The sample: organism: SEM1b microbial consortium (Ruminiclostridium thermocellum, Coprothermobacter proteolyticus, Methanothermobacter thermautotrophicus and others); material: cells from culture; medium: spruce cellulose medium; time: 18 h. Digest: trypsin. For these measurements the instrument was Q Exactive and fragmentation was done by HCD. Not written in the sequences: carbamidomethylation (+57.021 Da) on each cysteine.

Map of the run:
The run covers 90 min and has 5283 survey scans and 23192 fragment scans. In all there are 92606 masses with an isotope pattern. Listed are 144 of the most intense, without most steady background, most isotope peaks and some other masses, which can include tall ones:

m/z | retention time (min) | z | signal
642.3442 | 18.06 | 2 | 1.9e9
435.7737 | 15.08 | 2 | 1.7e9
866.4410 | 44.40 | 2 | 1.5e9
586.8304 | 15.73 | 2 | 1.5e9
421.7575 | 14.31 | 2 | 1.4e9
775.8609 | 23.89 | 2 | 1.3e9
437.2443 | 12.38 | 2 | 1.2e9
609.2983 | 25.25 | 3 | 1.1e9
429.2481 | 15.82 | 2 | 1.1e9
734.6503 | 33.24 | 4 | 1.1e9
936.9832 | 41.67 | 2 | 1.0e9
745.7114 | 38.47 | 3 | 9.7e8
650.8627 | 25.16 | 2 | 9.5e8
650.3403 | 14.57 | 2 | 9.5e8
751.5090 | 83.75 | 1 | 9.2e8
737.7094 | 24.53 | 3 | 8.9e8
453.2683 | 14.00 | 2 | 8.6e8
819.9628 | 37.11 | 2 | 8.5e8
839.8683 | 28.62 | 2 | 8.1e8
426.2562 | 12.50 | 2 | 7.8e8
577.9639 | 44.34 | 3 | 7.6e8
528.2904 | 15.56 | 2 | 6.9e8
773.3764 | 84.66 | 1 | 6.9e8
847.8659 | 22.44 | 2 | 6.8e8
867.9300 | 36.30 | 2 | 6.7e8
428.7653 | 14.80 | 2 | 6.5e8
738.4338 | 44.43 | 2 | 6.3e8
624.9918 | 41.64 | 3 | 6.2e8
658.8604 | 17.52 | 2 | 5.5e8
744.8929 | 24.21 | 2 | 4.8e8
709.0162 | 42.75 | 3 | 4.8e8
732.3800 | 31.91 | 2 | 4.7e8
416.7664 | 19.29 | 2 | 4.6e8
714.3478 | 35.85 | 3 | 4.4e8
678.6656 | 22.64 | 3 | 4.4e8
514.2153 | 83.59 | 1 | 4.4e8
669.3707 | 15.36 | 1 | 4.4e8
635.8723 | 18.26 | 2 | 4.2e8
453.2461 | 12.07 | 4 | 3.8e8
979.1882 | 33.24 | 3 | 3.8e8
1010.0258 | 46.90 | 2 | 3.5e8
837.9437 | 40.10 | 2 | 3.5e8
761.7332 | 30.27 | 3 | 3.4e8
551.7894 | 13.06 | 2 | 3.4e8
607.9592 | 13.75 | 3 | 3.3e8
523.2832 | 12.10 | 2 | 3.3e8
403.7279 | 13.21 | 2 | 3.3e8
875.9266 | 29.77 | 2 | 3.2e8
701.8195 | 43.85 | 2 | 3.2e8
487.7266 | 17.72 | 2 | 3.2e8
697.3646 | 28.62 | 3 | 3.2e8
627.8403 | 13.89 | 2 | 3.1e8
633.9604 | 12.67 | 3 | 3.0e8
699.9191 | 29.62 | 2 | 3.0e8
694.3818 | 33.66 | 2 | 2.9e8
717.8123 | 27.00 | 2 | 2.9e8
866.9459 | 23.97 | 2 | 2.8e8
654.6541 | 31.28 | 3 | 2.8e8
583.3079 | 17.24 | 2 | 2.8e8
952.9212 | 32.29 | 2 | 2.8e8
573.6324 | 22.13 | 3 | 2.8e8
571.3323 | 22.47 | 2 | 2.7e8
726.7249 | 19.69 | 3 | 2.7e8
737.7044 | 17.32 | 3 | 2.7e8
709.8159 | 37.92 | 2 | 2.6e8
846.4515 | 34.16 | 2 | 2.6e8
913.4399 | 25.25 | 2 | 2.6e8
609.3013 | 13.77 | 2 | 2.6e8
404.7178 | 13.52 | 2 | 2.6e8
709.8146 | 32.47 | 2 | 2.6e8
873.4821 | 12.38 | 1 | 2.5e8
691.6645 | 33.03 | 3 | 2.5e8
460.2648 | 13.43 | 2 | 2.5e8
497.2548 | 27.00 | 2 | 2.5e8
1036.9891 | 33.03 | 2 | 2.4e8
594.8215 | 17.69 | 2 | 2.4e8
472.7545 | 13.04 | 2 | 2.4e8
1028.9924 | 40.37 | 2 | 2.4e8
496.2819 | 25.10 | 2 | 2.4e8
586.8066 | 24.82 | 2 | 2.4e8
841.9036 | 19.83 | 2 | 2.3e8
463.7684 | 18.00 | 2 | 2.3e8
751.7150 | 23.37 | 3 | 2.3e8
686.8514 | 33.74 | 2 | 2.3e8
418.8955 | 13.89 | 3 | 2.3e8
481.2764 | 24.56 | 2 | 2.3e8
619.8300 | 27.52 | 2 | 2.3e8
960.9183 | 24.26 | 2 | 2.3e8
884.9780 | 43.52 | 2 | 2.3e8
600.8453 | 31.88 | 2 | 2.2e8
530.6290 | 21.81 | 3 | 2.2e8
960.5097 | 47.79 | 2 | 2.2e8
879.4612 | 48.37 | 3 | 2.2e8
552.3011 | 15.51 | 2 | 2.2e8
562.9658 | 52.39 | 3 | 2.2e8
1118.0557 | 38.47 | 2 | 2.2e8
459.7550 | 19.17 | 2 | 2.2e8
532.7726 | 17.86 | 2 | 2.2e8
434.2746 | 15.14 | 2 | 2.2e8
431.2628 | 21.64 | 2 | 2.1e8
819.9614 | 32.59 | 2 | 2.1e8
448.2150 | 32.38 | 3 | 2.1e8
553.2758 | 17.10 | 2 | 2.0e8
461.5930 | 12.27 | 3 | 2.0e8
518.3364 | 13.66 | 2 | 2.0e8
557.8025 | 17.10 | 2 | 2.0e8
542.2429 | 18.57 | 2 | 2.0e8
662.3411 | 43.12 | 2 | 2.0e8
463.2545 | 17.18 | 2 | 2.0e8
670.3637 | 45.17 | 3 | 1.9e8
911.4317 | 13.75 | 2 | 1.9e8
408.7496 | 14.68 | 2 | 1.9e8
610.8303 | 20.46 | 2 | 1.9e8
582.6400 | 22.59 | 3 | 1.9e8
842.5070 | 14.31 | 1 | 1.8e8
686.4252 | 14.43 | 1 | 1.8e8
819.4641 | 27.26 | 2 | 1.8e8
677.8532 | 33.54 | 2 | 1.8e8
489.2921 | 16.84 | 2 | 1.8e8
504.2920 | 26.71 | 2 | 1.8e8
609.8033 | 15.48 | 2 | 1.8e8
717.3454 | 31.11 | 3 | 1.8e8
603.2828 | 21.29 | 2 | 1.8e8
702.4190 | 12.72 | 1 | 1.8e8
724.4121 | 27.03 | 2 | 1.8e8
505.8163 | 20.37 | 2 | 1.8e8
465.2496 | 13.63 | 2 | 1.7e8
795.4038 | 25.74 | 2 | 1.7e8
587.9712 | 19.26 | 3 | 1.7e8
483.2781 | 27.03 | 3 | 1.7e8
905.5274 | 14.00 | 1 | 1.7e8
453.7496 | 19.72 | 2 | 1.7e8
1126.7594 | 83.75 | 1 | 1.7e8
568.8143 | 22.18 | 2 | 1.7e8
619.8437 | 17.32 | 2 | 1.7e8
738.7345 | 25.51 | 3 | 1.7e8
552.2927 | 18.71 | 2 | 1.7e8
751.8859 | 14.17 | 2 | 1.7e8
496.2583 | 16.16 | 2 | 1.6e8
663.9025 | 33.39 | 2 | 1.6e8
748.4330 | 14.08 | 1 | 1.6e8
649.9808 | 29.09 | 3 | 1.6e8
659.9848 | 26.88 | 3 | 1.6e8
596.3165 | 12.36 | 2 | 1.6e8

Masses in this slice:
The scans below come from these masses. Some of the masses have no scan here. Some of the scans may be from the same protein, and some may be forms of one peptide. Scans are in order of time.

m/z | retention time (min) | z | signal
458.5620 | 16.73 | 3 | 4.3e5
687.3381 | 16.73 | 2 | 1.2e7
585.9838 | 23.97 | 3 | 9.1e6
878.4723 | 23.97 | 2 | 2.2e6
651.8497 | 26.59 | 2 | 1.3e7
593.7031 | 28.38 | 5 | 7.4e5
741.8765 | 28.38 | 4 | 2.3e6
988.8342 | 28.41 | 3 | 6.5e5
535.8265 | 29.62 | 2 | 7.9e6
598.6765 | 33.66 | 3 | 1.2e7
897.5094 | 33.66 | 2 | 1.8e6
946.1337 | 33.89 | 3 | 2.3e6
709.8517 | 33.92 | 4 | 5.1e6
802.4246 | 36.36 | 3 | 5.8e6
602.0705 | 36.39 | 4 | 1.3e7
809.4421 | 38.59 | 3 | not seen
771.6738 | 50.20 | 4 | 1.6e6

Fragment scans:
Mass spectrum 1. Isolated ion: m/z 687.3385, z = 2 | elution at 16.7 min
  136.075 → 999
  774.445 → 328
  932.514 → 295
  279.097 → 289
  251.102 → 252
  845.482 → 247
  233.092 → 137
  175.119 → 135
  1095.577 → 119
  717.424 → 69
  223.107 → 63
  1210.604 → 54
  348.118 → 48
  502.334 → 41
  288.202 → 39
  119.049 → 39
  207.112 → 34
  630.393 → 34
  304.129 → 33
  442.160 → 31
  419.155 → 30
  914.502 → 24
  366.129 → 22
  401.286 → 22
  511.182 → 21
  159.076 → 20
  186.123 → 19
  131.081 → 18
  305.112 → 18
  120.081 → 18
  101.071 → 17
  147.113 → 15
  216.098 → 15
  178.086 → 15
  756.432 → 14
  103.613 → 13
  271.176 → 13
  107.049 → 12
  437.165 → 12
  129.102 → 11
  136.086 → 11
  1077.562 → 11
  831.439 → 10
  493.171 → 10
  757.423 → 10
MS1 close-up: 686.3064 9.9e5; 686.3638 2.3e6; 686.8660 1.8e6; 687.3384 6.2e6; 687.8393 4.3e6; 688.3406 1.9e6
Peak annotations:
Q immonium	101.071
internal-SA-28	131.081
Y immonium	136.075
internal-SA	159.076
y1	175.119
internal-SQ	216.098
a2	251.102
y2-17	271.176
b2	279.097
y2	288.202
internal-DYS-18	348.118
internal-DYS	366.129
y3	401.286
internal-DYSA	437.165
b3	442.160
y4	502.334
b4-18	511.182
y5	630.393
y6	717.424
y7-18	756.432
y7-17	757.423
y7	774.445
y8	845.482
y9-18	914.502
y9	932.514
y10-18	1077.562
y10	1095.577
y11	1210.604
Potential peptides:
#1 YDYSAGSQTLIR, probability 99%

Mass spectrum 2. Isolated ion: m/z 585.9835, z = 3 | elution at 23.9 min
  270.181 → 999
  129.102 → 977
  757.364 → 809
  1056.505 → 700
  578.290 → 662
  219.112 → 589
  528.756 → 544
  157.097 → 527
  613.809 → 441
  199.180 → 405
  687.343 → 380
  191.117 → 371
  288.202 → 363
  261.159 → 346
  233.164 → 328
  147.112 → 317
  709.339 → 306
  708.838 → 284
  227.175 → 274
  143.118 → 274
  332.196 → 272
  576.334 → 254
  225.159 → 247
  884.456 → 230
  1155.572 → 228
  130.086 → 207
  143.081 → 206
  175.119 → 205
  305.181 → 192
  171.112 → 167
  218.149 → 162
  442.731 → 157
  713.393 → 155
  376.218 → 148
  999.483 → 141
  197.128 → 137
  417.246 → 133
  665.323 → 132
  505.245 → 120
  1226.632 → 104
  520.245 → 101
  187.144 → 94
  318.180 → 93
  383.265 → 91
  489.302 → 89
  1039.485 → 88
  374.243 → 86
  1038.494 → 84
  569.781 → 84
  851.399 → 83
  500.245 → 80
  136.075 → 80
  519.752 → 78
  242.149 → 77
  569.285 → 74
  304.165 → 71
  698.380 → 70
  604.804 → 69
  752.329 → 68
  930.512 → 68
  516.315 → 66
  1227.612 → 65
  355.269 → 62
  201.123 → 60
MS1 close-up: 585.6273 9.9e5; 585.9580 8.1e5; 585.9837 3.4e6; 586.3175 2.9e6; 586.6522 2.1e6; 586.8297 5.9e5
Peak annotations:
a2	129.102
y1-17	130.086
internal-AV-28	143.118
y1	147.112
b2	157.097
internal-AV	171.112
internal-FA-28	191.117
internal-LL-28	199.180
y2-17	201.123
y2	218.149
internal-FA	219.112
internal-LL	227.175
internal-LF-28	233.164
internal-LF	261.159
b3	270.181
y3	305.181
internal-FAV	318.180
internal-LFA	332.196
a4	355.269
internal-LLF	374.243
y4	376.218
b4	383.265
y9^2	442.731
y5	489.302
y10^2	500.245
y11-18^2	519.752
y11-17^2	520.245
y11^2	528.756
y12-18^2	569.285
y12-17^2	569.781
y6	576.334
y12^2	578.290
y13-18^2	604.804
y13^2	613.809
y14^2	687.343
y7	713.393
y9	884.456
y10	999.483
y11-18	1038.494
y11-17	1039.485
y11	1056.505
y12	1155.572
Potential peptides:
#1 GVLLFAVGDGNHSLASAK, probability 99%

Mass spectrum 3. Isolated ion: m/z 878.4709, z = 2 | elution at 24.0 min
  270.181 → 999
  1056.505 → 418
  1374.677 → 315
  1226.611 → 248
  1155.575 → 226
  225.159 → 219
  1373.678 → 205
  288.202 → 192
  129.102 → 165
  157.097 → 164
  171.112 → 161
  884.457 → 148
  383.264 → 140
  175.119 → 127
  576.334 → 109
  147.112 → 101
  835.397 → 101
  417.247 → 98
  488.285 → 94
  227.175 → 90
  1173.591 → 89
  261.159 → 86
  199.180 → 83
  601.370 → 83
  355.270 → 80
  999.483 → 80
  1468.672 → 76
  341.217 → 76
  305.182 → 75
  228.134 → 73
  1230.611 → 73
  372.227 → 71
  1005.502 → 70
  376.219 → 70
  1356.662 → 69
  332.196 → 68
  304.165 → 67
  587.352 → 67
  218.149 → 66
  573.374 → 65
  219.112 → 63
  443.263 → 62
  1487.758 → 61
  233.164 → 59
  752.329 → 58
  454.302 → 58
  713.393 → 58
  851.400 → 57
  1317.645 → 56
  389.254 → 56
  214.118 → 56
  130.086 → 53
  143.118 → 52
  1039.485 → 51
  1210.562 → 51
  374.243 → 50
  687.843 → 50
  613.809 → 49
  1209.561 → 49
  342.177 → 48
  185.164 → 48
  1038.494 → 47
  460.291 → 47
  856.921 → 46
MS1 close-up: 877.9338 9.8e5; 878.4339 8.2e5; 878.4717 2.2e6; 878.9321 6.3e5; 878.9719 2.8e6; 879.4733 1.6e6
Same neutral mass as scan 2, in a different charge state and at about the same time. Shared peaks include scan 2's y4, y6, y7, y9, y10, y11, y12 and y13^2.
Peak annotations:
a2	129.102
y1-17	130.086
internal-AV-28	143.118
y1	147.112
b2	157.097
internal-AV	171.112
internal-LL-28	199.180
y2	218.149
internal-FA	219.112
internal-LL	227.175
internal-AVG	228.134
internal-LF-28	233.164
internal-LF	261.159
b3	270.181
y3	305.182
internal-LFA	332.196
a4	355.270
internal-LLF	374.243
y4	376.219
b4	383.264
a6	573.374
y6	576.334
b6	601.370
y13^2	613.809
y7	713.393
y9	884.457
y10	999.483
y11-18	1038.494
y11-17	1039.485
y11	1056.505
y12	1155.575
y13	1226.611
y14-17	1356.662
y14	1373.678
y14 isotope	1374.677
Potential peptides:
#1 GVLLFAVGDGNHSLASAK, probability 99%

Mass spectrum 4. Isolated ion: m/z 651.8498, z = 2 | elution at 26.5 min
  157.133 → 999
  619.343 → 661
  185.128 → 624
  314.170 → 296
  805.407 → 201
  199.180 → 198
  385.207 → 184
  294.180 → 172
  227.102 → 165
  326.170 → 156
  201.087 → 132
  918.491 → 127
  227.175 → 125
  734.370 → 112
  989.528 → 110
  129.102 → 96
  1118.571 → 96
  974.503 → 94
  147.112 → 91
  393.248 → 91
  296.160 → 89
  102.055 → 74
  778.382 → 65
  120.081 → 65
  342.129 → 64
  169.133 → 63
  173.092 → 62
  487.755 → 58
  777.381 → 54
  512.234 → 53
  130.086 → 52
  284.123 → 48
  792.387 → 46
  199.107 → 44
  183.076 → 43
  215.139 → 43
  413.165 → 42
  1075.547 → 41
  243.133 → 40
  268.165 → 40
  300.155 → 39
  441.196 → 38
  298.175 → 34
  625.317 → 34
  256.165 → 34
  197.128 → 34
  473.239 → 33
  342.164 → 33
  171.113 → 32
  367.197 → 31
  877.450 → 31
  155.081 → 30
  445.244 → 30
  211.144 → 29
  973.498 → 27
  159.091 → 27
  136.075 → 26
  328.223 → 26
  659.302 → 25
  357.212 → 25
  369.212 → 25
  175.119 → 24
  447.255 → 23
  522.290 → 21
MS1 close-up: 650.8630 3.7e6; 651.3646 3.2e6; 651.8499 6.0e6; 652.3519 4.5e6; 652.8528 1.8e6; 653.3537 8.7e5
Peak annotations:
E immonium	102.055
F immonium	120.081
y1-18	129.102
y1-17	130.086
y1	147.112
a2	157.133
internal-EA-28	173.092
internal-EA-18	183.076
b2	185.128
internal-PE-28	199.107
internal-EA	201.087
internal-IE-28	215.139
internal-PE	227.102
internal-IE	243.133
internal-ALA	256.165
internal-ADP	284.123
y2	294.180
b3-18	296.160
internal-LAD	300.155
b3	314.170
internal-PEV	326.170
internal-DPE	342.129
a4	357.212
b4-18	367.197
b4	385.207
y3	393.248
internal-ADPE	413.165
internal-DPEV	441.196
internal-PEVF	473.239
y4	522.290
y5	619.343
y6	734.370
y7	805.407
y8	918.491
y9	989.528
y10	1118.571
Potential peptides:
#1 AIEALADPEVFK, probability 99%

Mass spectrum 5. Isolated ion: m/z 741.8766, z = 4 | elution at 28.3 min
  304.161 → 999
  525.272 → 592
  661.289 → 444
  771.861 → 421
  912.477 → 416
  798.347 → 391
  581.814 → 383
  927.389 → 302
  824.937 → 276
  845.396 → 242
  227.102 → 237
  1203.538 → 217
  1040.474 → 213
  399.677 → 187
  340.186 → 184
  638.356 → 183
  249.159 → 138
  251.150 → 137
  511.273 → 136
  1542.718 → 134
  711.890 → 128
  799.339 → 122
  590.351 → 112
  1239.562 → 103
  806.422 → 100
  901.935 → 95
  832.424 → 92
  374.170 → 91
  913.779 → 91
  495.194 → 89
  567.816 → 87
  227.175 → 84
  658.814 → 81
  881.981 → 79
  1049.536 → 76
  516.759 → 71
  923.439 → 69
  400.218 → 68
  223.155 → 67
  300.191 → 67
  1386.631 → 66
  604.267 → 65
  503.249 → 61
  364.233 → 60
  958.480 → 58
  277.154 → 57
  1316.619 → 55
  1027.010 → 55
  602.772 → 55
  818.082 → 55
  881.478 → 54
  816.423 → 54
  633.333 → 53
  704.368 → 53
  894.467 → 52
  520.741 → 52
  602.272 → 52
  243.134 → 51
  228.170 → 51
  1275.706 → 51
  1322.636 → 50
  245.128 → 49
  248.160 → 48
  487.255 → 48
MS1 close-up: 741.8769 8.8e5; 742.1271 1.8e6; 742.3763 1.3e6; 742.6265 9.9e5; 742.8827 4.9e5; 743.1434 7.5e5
Peak annotations:
internal-LH-28	223.155
internal-PE	227.102
internal-LI	227.175
b2	228.170
internal-EI	243.134
internal-FP	245.128
internal-IY-28	249.159
internal-LH	251.150
internal-IY	277.154
y2	304.161
internal-PEI	340.186
internal-LHL	364.233
internal-FPE	374.170
y7^2	399.677
b4	400.218
internal-IFPE	487.255
internal-PEIY	503.249
b10-17^2	516.759
y9^2	520.741
b10^2	525.272
b11^2	581.814
y10^2	602.272
y10^2 isotope	602.772
y5	604.267
b12^2	638.356
y11^2	658.814
y6	661.289
b13^2	711.890
y13^2	771.861
y7	798.347
b15-17^2	816.423
b15^2	824.937
y14^2	845.396
b16^2	881.478
b16^2 isotope	881.981
b9-18	894.467
y15^2	901.935
b9	912.477
y8	927.389
y16^2	958.480
y17^2	1027.010
y9	1040.474
b10	1049.536
y10	1203.538
b12	1275.706
y11	1316.619
y13	1542.718
Potential peptides:
#1 KVGDNPSTLHLIFPEIYLEHGNADER, probability 99%

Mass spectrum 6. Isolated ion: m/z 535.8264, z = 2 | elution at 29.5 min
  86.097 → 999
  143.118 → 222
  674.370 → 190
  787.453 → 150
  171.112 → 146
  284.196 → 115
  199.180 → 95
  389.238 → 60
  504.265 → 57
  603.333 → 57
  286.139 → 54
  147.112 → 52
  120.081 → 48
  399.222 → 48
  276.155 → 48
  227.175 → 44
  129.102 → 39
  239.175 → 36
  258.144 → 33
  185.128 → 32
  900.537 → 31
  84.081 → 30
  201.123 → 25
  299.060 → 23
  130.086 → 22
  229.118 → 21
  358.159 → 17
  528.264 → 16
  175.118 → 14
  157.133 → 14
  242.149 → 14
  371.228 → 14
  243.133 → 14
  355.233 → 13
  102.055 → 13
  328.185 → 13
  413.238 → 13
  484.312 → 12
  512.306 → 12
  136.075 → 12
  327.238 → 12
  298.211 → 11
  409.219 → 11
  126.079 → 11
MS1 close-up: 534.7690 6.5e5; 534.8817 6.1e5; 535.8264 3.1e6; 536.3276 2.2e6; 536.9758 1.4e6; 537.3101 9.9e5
Peak annotations:
K-17 immonium	84.081
L/I immonium	86.097
E immonium	102.055
y1-18	129.102
y1-17	130.086
a2	143.118
y1	147.112
internal-LA-28	157.133
b2	171.112
internal-LA	185.128
internal-LI-28	199.180
internal-DL-28	201.123
internal-LI	227.175
internal-DL	229.118
internal-LE	243.133
y2-18	258.144
y2	276.155
b3	284.196
internal-AVD	286.139
internal-ILA	298.211
internal-VDL	328.185
internal-DLE	358.159
y3-18	371.228
y3	389.238
internal-LAVD	399.222
y4	504.265
y5	603.333
y6	674.370
y7	787.453
y8	900.537
Potential peptides:
#1 GLILAVDLEK, probability 99%

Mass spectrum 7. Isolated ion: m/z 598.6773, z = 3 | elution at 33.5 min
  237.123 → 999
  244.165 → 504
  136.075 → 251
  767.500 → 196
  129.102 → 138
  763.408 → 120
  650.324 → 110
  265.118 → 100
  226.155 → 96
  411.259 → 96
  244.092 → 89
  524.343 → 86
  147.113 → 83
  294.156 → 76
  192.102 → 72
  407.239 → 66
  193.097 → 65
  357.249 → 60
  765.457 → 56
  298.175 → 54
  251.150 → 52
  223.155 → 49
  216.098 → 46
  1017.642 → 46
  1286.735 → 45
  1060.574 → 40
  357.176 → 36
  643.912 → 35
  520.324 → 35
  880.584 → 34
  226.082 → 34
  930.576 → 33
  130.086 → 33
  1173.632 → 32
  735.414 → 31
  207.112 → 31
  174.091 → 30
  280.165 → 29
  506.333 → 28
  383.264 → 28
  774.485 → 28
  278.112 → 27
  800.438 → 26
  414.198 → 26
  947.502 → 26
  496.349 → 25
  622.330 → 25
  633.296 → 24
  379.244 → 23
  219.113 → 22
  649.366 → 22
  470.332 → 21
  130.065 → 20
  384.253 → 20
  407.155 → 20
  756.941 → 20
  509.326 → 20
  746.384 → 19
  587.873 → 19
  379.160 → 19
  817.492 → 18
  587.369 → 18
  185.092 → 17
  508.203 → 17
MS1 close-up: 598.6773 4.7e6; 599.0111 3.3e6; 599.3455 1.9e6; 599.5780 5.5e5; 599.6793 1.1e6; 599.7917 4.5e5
Peak annotations:
y1-18	129.102
y1-17	130.086
Y immonium	136.075
y1	147.113
internal-PS	185.092
internal-NE-28	216.098
internal-HI-28	223.155
internal-NE-18	226.082
y2-18	226.155
a2	237.123
internal-NE	244.092
y2	244.165
internal-HI	251.150
b2	265.118
internal-YN	278.112
internal-IPS-18	280.165
internal-GVH	294.156
internal-IPS	298.175
internal-NEI	357.176
y3	357.249
b3	379.160
y7^2	384.253
internal-YNE	407.155
internal-IGVH	407.239
internal-IPSI	411.259
internal-NEIG	414.198
y4	470.332
b4	508.203
y9^2	509.326
internal-PSILL	524.343
y11^2	587.369
y11^2 isotope	587.873
y12^2	643.912
y14-17^2	756.941
y14^2	765.457
y7	767.500
y8	880.584
y9	1017.642
Potential peptides:
#1 TYNEIGVHIPSILLPK, probability 99%

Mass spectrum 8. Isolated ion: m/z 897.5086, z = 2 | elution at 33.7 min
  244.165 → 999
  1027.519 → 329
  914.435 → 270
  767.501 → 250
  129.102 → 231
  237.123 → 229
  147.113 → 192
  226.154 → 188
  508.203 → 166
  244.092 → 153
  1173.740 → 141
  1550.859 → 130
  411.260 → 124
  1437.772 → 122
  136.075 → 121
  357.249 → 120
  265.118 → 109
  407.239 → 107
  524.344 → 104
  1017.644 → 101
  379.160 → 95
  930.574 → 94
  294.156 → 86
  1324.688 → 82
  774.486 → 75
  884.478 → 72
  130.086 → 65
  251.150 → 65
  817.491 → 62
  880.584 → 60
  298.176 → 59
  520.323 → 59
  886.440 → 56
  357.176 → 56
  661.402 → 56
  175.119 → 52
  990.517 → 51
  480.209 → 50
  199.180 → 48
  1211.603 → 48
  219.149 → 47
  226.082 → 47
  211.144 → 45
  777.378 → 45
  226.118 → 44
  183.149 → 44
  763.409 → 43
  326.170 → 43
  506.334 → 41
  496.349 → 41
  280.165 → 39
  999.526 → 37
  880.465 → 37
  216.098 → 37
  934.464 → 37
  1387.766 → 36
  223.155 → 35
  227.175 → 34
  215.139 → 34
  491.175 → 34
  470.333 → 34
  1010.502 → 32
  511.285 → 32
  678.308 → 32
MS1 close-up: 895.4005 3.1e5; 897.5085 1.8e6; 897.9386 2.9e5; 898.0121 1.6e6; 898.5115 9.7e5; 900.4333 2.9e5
The same neutral mass as scan 7, in a different charge state and at about the same time. Shared peaks include scan 7's b4, y1, y2, y3, y4, y7, y8 and y9.
Peak annotations:
y1-18	129.102
y1-17	130.086
Y immonium	136.075
y1	147.113
internal-IP-28	183.149
internal-IL-28	199.180
internal-IP	211.144
internal-NE-28	216.098
internal-HI-28	223.155
internal-NE-18	226.082
y2-18	226.154
internal-IL	227.175
a2	237.123
internal-NE	244.092
y2	244.165
internal-HI	251.150
b2	265.118
internal-IPS-18	280.165
internal-GVH	294.156
internal-IPS	298.176
internal-NEI	357.176
y3	357.249
b3	379.160
internal-IGVH	407.239
internal-IPSI	411.260
y4	470.333
a4	480.209
b4-17	491.175
b4	508.203
internal-PSILL	524.344
b6	678.308
y7	767.501
b7	777.378
y8	880.584
a8	886.440
b8	914.435
a9	999.526
b9-17	1010.502
y9	1017.644
b9	1027.519
y11	1173.740
b11	1211.603
b12	1324.688
b13	1437.772
b14	1550.859
Potential peptides:
#1 TYNEIGVHIPSILLPK, probability 99%

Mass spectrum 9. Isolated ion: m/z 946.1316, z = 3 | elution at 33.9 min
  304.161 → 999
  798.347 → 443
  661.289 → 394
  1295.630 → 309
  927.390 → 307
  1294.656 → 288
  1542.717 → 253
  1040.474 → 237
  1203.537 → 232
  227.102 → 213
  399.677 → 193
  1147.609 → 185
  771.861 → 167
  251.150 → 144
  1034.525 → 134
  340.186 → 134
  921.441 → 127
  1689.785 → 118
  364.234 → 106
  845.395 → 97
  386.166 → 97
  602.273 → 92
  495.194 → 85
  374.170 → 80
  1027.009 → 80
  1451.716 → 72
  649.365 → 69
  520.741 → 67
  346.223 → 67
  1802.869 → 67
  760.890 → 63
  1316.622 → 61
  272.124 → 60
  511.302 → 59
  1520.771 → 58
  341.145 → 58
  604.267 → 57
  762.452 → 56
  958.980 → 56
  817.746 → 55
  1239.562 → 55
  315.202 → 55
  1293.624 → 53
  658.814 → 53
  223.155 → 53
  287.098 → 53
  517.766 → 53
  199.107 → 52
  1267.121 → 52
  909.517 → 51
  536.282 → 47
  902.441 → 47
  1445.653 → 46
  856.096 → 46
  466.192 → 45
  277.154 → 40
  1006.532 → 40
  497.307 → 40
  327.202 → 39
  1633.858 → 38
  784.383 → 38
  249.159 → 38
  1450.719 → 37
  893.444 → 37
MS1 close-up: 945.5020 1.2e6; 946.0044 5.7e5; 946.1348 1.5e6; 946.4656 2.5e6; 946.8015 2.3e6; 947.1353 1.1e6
Relative to scan 5, this peptide measures about 128.10 Da lighter. Shared peaks include that scan's y10, y10^2, y11, y11^2, y13, y13^2, y14^2 and y17^2. Shifted by that mass, divided by the ion's charge: that scan's b9 to 784.383 (b8 here), b10 to 921.441 (b9 here), b11^2 to 517.766 (b10^2 here), b12 to 1147.609 (b11 here), b15^2 to 760.890 (b14^2 here).
Peak annotations:
internal-PE-28	199.107
internal-LH-28	223.155
internal-PE	227.102
internal-IY-28	249.159
internal-LH	251.150
b3	272.124
internal-IY	277.154
internal-GDN	287.098
y2	304.161
internal-PEI	340.186
internal-LHL	364.234
internal-FPE	374.170
b4	386.166
y7^2	399.677
b5-17	466.192
internal-HLIF	511.302
b10^2	517.766
y9^2	520.741
internal-PSTLH	536.282
y10^2	602.273
y5	604.267
internal-PSTLHL	649.365
y11^2	658.814
y6	661.289
b14^2	760.890
y13^2	771.861
b8	784.383
y7	798.347
y14^2	845.395
a9	893.444
b9	921.441
y8	927.390
a10	1006.532
y17^2	1027.009
b10	1034.525
y9	1040.474
b11	1147.609
y10	1203.537
b23^2	1267.121
y11	1316.622
y12	1445.653
b14	1520.771
y13	1542.717
b15	1633.858
y14	1689.785
y15	1802.869
Potential peptides:
#1 VGDNPSTLHLIFPEIYLEHGNADER, probability 99%

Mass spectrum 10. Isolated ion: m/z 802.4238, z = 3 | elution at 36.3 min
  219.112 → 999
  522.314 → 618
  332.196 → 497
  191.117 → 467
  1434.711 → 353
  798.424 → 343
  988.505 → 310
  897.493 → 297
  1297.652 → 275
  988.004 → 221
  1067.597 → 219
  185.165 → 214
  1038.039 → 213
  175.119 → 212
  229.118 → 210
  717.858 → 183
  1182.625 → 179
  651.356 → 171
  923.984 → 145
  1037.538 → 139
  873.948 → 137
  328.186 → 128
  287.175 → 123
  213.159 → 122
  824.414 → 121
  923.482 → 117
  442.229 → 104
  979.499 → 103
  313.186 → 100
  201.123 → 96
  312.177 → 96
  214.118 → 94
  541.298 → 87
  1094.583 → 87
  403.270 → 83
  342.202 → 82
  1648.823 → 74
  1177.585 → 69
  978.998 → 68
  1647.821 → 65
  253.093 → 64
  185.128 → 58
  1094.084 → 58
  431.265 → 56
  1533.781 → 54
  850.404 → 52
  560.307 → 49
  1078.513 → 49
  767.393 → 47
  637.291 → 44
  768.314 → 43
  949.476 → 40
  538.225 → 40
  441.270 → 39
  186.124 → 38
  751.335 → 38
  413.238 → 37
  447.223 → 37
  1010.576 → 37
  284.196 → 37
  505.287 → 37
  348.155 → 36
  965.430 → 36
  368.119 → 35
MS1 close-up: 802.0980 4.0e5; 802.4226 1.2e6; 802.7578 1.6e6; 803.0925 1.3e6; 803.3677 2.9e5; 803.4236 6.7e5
Peak annotations:
y1	175.119
internal-AL	185.128
internal-LV-28	185.165
internal-VN-28	186.124
a2	191.117
internal-VE-28	201.123
internal-LV	213.159
internal-VN	214.118
b2	219.112
internal-VE	229.118
internal-HD	253.093
internal-ALV	284.196
y2	312.177
internal-VVN	313.186
internal-VEV	328.186
b3	332.196
internal-LVE	342.202
internal-HDD	368.119
a4	403.270
internal-ALVE	413.238
b4	431.265
internal-LVEV	441.270
internal-EVVN	442.229
y4-17	505.287
y4	522.314
b5	560.307
y5	651.356
y12^2	717.858
y13^2	767.393
y6	798.424
y14^2	824.414
y15^2	873.948
y7	897.493
y16^2	923.482
y16^2 isotope	923.984
y17-18^2	978.998
y17-17^2	979.499
y17^2	988.004
y17^2 isotope	988.505
y8	1010.576
y18^2	1037.538
y18^2 isotope	1038.039
y9	1067.597
y19^2	1094.084
y19^2 isotope	1094.583
y10	1182.625
y11	1297.652
y12	1434.711
y13	1533.781
y14	1647.821
y14 isotope	1648.823
Potential peptides:
#1 FALVEVVNVHDDGIVFEPIHR, probability 99%

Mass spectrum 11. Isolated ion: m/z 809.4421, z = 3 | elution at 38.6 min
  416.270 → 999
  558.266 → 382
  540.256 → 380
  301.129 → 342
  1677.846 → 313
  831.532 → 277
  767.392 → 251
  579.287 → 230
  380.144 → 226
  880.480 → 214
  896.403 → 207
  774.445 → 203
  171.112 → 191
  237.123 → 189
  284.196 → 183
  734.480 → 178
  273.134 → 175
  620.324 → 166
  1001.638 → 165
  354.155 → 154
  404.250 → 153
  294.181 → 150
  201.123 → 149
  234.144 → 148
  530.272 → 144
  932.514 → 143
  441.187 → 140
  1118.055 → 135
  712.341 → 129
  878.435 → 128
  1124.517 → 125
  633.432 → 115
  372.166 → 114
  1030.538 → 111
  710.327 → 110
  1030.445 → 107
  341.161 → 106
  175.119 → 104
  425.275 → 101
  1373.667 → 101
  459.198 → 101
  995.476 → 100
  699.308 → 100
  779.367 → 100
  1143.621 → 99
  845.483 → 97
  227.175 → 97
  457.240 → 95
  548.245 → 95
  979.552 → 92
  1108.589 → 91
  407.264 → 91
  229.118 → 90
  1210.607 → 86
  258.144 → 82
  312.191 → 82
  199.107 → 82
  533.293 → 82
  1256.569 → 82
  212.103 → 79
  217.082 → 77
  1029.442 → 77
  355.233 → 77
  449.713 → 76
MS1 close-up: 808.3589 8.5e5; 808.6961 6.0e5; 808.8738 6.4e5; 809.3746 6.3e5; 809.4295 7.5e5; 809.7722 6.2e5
Peak annotations:
b2	171.112
y1	175.119
b3	284.196
y7	774.445
y8	845.483
y9	932.514
y11	1210.607
y12	1373.667
Potential peptides:
#1 GLILAVDLEKYDYSAGSQTLIR picked at isotope +1, probability 90%

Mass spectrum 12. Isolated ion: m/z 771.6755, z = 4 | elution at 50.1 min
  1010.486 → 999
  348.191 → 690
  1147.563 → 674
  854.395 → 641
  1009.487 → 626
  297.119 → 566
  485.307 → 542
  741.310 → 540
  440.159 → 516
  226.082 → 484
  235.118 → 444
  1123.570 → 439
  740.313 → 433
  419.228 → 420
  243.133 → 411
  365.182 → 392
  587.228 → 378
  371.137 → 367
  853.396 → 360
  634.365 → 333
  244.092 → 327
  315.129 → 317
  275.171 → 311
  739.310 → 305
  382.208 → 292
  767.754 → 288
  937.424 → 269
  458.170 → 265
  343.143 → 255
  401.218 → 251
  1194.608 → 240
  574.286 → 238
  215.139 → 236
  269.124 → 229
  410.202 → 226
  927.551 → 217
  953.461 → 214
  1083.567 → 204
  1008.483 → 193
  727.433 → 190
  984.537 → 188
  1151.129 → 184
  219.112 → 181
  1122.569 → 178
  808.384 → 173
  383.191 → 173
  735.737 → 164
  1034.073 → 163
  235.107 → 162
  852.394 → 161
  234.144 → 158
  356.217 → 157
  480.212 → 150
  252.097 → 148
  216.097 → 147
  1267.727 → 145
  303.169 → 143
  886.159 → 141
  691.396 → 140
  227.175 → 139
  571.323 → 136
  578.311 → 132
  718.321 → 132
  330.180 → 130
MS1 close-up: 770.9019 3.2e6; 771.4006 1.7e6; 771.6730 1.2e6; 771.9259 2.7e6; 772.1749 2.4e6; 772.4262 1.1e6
Peak annotations:
a2	216.097
b2-18	226.082
b2	244.092
y3	275.171
b3-18	297.119
b3	315.129
internal-ILE	356.217
b4-18	410.202
y5	485.307
internal-PHVML	578.311
y12^2	634.365
internal-PHVMLL	691.396
y7	727.433
y21^3	767.754
y24^3	886.159
y9	927.551
y18^2	984.537
y19^2	1034.073
y21^2	1151.129
y12	1267.727
Potential peptides:
#1 ENAILELPHVMLLIDDPDKTVIEPLAGK, probability 90%

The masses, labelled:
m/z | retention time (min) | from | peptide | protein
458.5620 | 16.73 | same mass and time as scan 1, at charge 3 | YDYSAGSQTLIR | Uncharacterized conserved protein UCP033563 (A3DKB2)
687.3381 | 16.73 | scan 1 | YDYSAGSQTLIR | Uncharacterized conserved protein UCP033563 (A3DKB2)
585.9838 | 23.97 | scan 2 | GVLLFAVGDGNHSLASAK | Uncharacterized conserved protein UCP033563 (A3DKB2)
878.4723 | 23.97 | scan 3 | GVLLFAVGDGNHSLASAK | Uncharacterized conserved protein UCP033563 (A3DKB2)
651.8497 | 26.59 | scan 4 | AIEALADPEVFK | Uncharacterized conserved protein UCP033563 (A3DKB2)
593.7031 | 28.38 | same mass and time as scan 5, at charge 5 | KVGDNPSTLHLIFPEIYLEHGNADER | Uncharacterized conserved protein UCP033563 (A3DKB2)
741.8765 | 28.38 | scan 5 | KVGDNPSTLHLIFPEIYLEHGNADER | Uncharacterized conserved protein UCP033563 (A3DKB2)
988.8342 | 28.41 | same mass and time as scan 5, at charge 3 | KVGDNPSTLHLIFPEIYLEHGNADER | Uncharacterized conserved protein UCP033563 (A3DKB2)
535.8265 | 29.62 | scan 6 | GLILAVDLEK | Uncharacterized conserved protein UCP033563 (A3DKB2)
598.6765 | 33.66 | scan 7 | TYNEIGVHIPSILLPK | Uncharacterized conserved protein UCP033563 (A3DKB2)
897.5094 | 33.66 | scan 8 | TYNEIGVHIPSILLPK | Uncharacterized conserved protein UCP033563 (A3DKB2)
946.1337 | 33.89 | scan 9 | VGDNPSTLHLIFPEIYLEHGNADER | Uncharacterized conserved protein UCP033563 (A3DKB2)
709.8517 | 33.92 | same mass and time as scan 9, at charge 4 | VGDNPSTLHLIFPEIYLEHGNADER | Uncharacterized conserved protein UCP033563 (A3DKB2)
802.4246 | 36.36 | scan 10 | FALVEVVNVHDDGIVFEPIHR | Uncharacterized conserved protein UCP033563 (A3DKB2)
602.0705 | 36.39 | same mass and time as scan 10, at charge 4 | FALVEVVNVHDDGIVFEPIHR | Uncharacterized conserved protein UCP033563 (A3DKB2)
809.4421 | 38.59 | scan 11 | GLILAVDLEKYDYSAGSQTLIR picked at isotope +1 | Uncharacterized conserved protein UCP033563 (A3DKB2)
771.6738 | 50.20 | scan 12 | ENAILELPHVMLLIDDPDKTVIEPLAGK | Uncharacterized conserved protein UCP033563 (A3DKB2)

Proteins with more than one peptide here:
- Scans 1, 2, 3, 4, 5, 6, 7, 8, 9, 10, 11 and 12: 10 peptides of Uncharacterized conserved protein UCP033563 (Cthe_3196, A3DKB2, Acetivibrio thermocellus). These scans cover residues 6-21, 50-75, 114-135, 153-180, 216-227, 237-254 and 276-296 of its 453 residues.